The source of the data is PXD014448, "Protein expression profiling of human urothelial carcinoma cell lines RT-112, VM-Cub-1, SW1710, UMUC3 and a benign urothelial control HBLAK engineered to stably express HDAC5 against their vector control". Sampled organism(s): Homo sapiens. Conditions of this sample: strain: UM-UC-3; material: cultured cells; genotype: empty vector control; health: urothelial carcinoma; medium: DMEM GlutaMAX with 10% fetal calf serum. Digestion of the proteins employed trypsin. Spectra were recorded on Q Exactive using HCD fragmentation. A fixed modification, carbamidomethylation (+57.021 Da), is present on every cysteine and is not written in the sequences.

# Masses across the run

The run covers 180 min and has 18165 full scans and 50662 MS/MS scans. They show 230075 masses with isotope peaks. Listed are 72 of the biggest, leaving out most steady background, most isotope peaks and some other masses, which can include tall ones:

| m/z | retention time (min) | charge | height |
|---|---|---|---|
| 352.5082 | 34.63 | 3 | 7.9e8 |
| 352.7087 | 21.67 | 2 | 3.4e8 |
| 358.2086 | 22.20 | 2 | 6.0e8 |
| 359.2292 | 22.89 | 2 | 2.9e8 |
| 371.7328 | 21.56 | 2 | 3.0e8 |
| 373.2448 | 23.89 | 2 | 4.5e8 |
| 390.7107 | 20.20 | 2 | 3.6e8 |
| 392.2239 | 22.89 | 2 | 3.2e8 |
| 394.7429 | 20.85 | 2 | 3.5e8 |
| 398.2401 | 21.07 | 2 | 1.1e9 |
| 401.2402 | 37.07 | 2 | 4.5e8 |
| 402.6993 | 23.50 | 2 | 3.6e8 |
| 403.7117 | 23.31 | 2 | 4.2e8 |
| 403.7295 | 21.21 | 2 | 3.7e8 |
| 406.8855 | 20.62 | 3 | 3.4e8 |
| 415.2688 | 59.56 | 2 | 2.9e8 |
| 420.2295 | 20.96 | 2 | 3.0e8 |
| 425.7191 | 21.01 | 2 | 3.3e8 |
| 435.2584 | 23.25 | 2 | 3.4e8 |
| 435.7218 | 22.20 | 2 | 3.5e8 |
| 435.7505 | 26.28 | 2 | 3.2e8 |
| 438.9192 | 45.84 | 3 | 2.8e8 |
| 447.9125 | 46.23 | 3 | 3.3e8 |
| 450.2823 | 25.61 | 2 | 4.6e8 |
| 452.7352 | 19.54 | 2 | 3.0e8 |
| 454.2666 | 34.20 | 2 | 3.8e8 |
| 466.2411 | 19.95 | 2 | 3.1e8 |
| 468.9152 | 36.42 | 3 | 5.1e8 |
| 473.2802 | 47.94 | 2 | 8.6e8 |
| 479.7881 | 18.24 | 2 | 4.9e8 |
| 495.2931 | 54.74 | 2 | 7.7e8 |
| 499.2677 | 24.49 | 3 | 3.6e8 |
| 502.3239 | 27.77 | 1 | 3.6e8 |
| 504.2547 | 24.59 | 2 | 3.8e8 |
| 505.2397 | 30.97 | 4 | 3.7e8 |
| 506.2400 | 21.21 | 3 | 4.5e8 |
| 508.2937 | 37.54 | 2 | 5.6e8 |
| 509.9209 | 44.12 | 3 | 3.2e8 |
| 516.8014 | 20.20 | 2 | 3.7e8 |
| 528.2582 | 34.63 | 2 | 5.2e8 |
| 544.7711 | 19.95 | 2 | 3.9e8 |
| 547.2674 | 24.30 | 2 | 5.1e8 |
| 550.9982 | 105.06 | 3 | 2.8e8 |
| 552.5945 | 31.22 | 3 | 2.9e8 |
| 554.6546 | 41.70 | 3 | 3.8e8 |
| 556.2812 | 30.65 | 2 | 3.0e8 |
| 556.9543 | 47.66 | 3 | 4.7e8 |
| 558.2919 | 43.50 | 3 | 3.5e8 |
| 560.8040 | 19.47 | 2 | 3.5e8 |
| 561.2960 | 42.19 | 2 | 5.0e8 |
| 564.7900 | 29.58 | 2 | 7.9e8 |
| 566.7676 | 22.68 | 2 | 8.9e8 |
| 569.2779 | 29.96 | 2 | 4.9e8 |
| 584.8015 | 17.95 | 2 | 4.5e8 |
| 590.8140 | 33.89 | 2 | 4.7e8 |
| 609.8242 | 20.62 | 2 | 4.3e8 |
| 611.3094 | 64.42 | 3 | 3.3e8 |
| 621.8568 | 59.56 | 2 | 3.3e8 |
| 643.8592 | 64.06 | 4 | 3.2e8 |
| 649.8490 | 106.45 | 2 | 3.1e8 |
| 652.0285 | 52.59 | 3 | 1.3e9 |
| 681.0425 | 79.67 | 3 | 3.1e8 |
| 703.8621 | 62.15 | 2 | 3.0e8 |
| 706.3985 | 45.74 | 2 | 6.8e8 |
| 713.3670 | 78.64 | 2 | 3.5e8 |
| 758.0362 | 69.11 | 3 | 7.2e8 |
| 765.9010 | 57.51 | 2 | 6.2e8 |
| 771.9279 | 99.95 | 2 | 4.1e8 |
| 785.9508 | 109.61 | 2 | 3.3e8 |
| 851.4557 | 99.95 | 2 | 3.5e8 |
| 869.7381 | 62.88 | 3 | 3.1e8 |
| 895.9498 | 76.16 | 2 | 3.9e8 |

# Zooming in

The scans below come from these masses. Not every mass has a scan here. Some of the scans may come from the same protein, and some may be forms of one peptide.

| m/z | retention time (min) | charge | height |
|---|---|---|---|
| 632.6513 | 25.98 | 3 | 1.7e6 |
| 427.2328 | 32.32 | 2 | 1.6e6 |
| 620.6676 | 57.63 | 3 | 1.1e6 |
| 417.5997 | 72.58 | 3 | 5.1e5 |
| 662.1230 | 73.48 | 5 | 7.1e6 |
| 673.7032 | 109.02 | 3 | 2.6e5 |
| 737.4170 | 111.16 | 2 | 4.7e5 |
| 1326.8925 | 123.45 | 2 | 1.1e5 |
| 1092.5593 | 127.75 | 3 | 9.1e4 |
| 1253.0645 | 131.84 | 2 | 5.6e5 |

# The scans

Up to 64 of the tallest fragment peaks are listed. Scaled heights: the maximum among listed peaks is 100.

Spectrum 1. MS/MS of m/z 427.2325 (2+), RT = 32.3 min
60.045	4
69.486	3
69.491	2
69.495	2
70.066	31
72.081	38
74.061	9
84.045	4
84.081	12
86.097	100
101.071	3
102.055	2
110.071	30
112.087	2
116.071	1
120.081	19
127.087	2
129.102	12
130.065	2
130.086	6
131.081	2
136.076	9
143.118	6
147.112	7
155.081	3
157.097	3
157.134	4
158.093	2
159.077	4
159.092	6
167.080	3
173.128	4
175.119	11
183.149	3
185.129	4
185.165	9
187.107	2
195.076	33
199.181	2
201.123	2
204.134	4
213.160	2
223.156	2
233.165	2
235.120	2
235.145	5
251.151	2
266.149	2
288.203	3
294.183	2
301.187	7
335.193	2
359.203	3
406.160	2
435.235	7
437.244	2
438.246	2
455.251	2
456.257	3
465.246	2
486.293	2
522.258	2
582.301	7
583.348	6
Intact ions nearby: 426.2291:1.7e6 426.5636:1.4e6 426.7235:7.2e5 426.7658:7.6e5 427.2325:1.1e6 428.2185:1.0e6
Peak labels: y1 +R (175.119); y3 +PY (435.235); y4 +F (582.301); b2 +TG (159.077); y1-NH3 (158.093); a1 (74.061); a2 (131.081); imm. P (70.066); imm. L/I (86.097); imm. R-NH3 (112.087); imm. F (120.081); imm. Y (136.076)
Ranking:
#1 TGIFPYR	fairly confident
From: Dynamin-binding protein (DNMBP, Q6XZF7)

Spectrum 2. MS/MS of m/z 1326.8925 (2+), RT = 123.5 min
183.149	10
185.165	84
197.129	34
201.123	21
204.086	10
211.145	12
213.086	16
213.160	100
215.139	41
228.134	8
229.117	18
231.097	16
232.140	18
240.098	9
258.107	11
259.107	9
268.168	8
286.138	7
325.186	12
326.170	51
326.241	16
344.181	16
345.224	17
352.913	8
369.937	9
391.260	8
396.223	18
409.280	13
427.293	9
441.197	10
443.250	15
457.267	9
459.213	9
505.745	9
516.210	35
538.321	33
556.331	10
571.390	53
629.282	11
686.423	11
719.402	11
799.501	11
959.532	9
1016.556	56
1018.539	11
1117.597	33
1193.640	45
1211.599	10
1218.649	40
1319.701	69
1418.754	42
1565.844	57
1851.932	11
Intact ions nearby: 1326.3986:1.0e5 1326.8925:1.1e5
Peak labels: none
Ranking: unassigned

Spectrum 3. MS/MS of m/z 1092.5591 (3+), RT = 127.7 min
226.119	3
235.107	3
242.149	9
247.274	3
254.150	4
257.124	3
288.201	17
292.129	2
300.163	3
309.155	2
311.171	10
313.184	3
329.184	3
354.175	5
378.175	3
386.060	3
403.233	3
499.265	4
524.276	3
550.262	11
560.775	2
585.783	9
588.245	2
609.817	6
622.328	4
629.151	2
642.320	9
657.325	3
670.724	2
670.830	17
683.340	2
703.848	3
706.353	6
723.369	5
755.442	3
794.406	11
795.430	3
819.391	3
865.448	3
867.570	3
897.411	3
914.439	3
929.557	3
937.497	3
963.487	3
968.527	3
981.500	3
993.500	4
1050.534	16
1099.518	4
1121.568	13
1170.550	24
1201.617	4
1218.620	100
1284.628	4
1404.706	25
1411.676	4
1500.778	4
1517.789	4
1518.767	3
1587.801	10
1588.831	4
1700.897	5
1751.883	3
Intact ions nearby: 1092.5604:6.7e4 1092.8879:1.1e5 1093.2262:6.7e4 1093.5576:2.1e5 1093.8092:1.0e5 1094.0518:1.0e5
Peak labels: y6 (622.328); y7 +T (723.369); y8 +A (794.406); y9 +A (865.448); y11 +GA (993.500); y12 +G (1050.534); y13 +A (1121.568); y14 +P (1218.620); y14^2 (609.817); y15 +W (1404.706); y16 +L (1517.789); y18 +SF (1751.883); b3 +LGA (242.149); b5 +WA (499.265); b10 (914.439); b13 +GGA (1099.518); b14 +A (1170.550); b17 +LGA (1411.676); y3-NH3 (378.175); y7-NH3 (706.353); y14-NH3 (1201.617); y16-NH3 (1500.778); int(PAG) (226.119); int(SF) (235.107); int(AGGA) (257.124); int(GAAL) (313.184); int(PAGGA) (354.175)
Ranking:
#1 LGAWAGEGTAGGAALGALSFLWPAGGAAATGGLGYR	fairly confident
From: Immunity-related GTPase family Q protein (IRGQ, Q8WZA9)

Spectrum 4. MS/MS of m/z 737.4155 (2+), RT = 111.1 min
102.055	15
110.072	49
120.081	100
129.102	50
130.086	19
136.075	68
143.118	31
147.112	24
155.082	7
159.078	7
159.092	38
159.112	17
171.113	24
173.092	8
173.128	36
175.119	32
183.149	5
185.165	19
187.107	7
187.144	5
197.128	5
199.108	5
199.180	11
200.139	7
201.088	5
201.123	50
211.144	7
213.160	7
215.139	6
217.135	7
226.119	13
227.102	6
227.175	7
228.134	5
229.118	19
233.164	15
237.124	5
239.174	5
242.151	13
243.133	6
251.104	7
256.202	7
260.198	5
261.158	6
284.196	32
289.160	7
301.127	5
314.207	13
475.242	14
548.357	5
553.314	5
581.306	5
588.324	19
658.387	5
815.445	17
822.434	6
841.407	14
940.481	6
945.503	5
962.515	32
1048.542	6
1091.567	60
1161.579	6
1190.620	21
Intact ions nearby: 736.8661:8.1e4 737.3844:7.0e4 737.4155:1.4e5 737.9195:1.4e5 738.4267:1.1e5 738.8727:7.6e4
Peak labels: y1 +R (175.119); y2 +N (289.160); y3 +W (475.242); y4 +L (588.324); y6 +NI (815.445); y7 +F (962.515); y8 +E (1091.567); y9 +V (1190.620); b2 +LG (171.113); b3 +L (284.196); y7-NH3 (945.503); a2 (143.118); a3 (256.202); int(LV-CO) (185.165); int(IL-CO) (199.180); int(NI-CO) (200.139); int(VE-CO) (201.123); int(LV) (213.160); int(IL) (227.175); int(NI) (228.134); int(VE) (229.118); int(WN) (301.127); imm. E (102.055); imm. F (120.081); imm. W (159.092)
Ranking:
#1 LGLVEFNILWNR	confident
From: Calpain-1 catalytic subunit (CAPN1, P07384)

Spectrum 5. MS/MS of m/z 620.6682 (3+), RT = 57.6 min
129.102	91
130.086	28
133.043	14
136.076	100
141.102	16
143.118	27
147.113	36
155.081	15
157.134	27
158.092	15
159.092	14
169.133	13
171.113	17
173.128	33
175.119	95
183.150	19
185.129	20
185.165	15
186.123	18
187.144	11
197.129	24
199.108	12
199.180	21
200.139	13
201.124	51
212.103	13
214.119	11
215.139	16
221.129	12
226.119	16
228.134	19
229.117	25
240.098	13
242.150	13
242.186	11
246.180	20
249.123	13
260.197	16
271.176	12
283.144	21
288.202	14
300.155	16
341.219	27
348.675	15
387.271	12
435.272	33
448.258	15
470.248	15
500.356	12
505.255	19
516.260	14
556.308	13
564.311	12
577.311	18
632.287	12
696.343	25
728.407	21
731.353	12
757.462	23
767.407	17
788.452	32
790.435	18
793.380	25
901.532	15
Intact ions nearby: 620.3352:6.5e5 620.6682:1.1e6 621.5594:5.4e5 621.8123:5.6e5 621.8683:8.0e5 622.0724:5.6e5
Peak labels: y1 +K (147.113); y2 +V (246.180); b4 (516.260); b6 +IV (728.407); y1-H2O (129.102); y1-NH3 (130.086); b2-NH3 (226.119); imm. C(cam) (133.043)
Ranking:
#1 KNCIIVPNGDNVFAAVK with an M+1 precursor	leaning
From: Histone PARylation factor 1 (HPF1, Q9NWY4) (or a close relative), if the peptide is right

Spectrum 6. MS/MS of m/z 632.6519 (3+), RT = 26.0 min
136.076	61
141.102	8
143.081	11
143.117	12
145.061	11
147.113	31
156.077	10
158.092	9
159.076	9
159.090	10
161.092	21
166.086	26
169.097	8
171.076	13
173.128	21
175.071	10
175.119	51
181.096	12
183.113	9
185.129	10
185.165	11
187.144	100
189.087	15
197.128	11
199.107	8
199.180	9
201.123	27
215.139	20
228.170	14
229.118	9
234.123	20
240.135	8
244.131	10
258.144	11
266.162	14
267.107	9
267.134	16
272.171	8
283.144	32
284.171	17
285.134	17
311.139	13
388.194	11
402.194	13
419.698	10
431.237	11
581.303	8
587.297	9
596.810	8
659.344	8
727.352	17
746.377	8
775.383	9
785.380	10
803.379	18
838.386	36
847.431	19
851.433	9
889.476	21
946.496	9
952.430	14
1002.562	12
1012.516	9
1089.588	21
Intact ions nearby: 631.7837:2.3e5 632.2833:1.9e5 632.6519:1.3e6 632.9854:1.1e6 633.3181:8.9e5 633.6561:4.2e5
Peak labels: y1 +K (147.113); y2 +H (284.171); y3 +F (431.237); y5 +LD (659.344); y6 +S (746.377); y7 +T (847.431); y8 +V (946.496); b2 +TL (215.139); b7 (803.379); b7^2 (402.194); y2-H2O (266.162); y13-H2O^2 (775.383); b2-H2O (197.128); a2 (187.144)
Ranking:
#1 TLNAHEHFVTSLDFHK	confident
From: Platelet-activating factor acetylhydrolase IB subunit beta (PAFAH1B1, P43034)

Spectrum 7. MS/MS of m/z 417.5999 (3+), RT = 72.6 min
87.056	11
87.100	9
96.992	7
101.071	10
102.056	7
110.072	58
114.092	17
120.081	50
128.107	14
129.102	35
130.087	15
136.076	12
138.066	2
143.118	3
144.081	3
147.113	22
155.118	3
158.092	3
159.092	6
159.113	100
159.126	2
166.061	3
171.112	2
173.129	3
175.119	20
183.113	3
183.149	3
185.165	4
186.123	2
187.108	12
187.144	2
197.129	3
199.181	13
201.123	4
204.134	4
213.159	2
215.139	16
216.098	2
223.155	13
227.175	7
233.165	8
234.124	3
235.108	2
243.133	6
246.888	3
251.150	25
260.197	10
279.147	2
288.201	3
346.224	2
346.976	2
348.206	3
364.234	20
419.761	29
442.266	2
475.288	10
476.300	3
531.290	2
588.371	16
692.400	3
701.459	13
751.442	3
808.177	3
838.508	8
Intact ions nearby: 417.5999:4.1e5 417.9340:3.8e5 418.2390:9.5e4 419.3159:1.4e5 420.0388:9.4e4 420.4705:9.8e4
Peak labels: y1 +K (147.113); y2 +L (260.197); y4 +SQ (475.288); y5 +L (588.371); y6 +L (701.459); y7 +H (838.508); y7^2 (419.761); y8^2 +L (476.300); b2 +SV (187.108); y1-H2O (129.102); y1-NH3 (130.087); a2 (159.113); int(LS-CO) (173.129); int(LS-H2O) (183.113); int(VI-CO) (185.165); int(IL-CO) (199.181); int(LS) (201.123); int(VI) (213.159); int(SQ) (216.098); int(LH-CO) (223.155); int(IL) (227.175); int(LH) (251.150); int(ILH) (364.234); int(LLSQ) (442.266); imm. Q (101.071); imm. H (110.072)
Ranking:
#1 SVILHLLSQLK	confident
From: Oxysterol-binding protein-related protein 11 (OSBPL11, Q9BXB4)

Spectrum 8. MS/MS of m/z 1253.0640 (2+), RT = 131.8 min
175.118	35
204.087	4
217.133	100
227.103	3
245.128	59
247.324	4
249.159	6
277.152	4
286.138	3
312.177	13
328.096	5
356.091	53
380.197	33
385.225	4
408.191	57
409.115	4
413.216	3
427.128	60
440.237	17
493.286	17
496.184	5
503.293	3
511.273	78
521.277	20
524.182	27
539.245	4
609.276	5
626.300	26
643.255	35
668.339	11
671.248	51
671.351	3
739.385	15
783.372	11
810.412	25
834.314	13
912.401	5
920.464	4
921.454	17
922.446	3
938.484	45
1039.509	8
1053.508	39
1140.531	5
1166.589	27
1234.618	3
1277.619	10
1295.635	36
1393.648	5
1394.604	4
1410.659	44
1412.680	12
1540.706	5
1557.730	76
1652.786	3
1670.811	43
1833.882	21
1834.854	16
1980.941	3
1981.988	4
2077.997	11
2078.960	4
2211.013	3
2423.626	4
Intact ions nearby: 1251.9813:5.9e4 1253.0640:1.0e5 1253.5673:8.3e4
Peak labels: y1 +R (175.118); y14 (1557.730); y15 +I (1670.811); b2 +LM (245.128); b7 (834.314); y14-NH3 (1540.706); y15-H2O (1652.786); a2 (217.133)
Ranking:
#1 LMMNDNDISSSTSRTMESESLR with an M+1 precursor	tentative
From: Toll-like receptor 7 (TLR7, Q9NYK1), if the peptide is right

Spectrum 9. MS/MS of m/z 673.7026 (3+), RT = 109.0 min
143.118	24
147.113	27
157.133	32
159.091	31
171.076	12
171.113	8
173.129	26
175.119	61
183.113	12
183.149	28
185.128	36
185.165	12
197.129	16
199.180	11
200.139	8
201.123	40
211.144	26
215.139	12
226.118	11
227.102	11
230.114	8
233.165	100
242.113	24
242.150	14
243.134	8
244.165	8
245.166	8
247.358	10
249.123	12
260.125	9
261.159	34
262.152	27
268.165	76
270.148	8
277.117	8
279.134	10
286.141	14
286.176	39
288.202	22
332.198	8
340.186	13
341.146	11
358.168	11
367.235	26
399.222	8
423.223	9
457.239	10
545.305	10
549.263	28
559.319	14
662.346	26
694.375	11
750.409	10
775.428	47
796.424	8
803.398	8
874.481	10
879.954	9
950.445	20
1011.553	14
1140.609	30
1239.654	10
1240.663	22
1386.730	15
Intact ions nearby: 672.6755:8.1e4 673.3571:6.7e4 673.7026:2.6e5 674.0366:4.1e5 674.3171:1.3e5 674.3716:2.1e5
Peak labels: y1 +R (175.119); y2 +S (262.152); y5 +GTE (549.263); y6 +L (662.346); y7 +L (775.428); y9 +HV (1011.553); y10 +E (1140.609); y11 +V (1239.654); y12 +F (1386.730); y13^2 +L (750.409); b2 +IF (261.159); a2 (233.165); int(STA-H2O) (242.113); int(STA) (260.125); int(TAL-H2O) (268.165); int(TAL) (286.176); int(ALF) (332.198)
Ranking:
#1 IFSTALFVEHVLLGTESR	confident
From: E3 ubiquitin-protein ligase RNF213 (RNF213, Q63HN8)

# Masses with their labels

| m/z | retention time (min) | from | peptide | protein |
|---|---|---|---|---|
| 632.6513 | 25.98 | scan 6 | TLNAHEHFVTSLDFHK | PAFAH1B1 |
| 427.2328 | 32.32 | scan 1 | TGIFPYR | DNMBP |
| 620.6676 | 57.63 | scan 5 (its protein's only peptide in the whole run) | KNCIIVPNGDNVFAAVK with an M+1 precursor (uncertain) | HPF1 (or a close relative), if the peptide is right (rests on one peptide) |
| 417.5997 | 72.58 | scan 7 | SVILHLLSQLK | OSBPL11 |
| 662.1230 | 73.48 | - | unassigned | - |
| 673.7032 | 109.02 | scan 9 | IFSTALFVEHVLLGTESR | RNF213 |
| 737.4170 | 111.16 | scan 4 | LGLVEFNILWNR | CAPN1 |
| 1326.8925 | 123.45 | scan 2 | unassigned | - |
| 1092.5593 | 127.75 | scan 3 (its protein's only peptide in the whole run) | LGAWAGEGTAGGAALGALSFLWPAGGAAATGGLGYR | IRGQ (rests on one peptide) |
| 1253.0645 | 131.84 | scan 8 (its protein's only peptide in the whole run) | LMMNDNDISSSTSRTMESESLR with an M+1 precursor (uncertain) | TLR7, if the peptide is right (rests on one peptide) |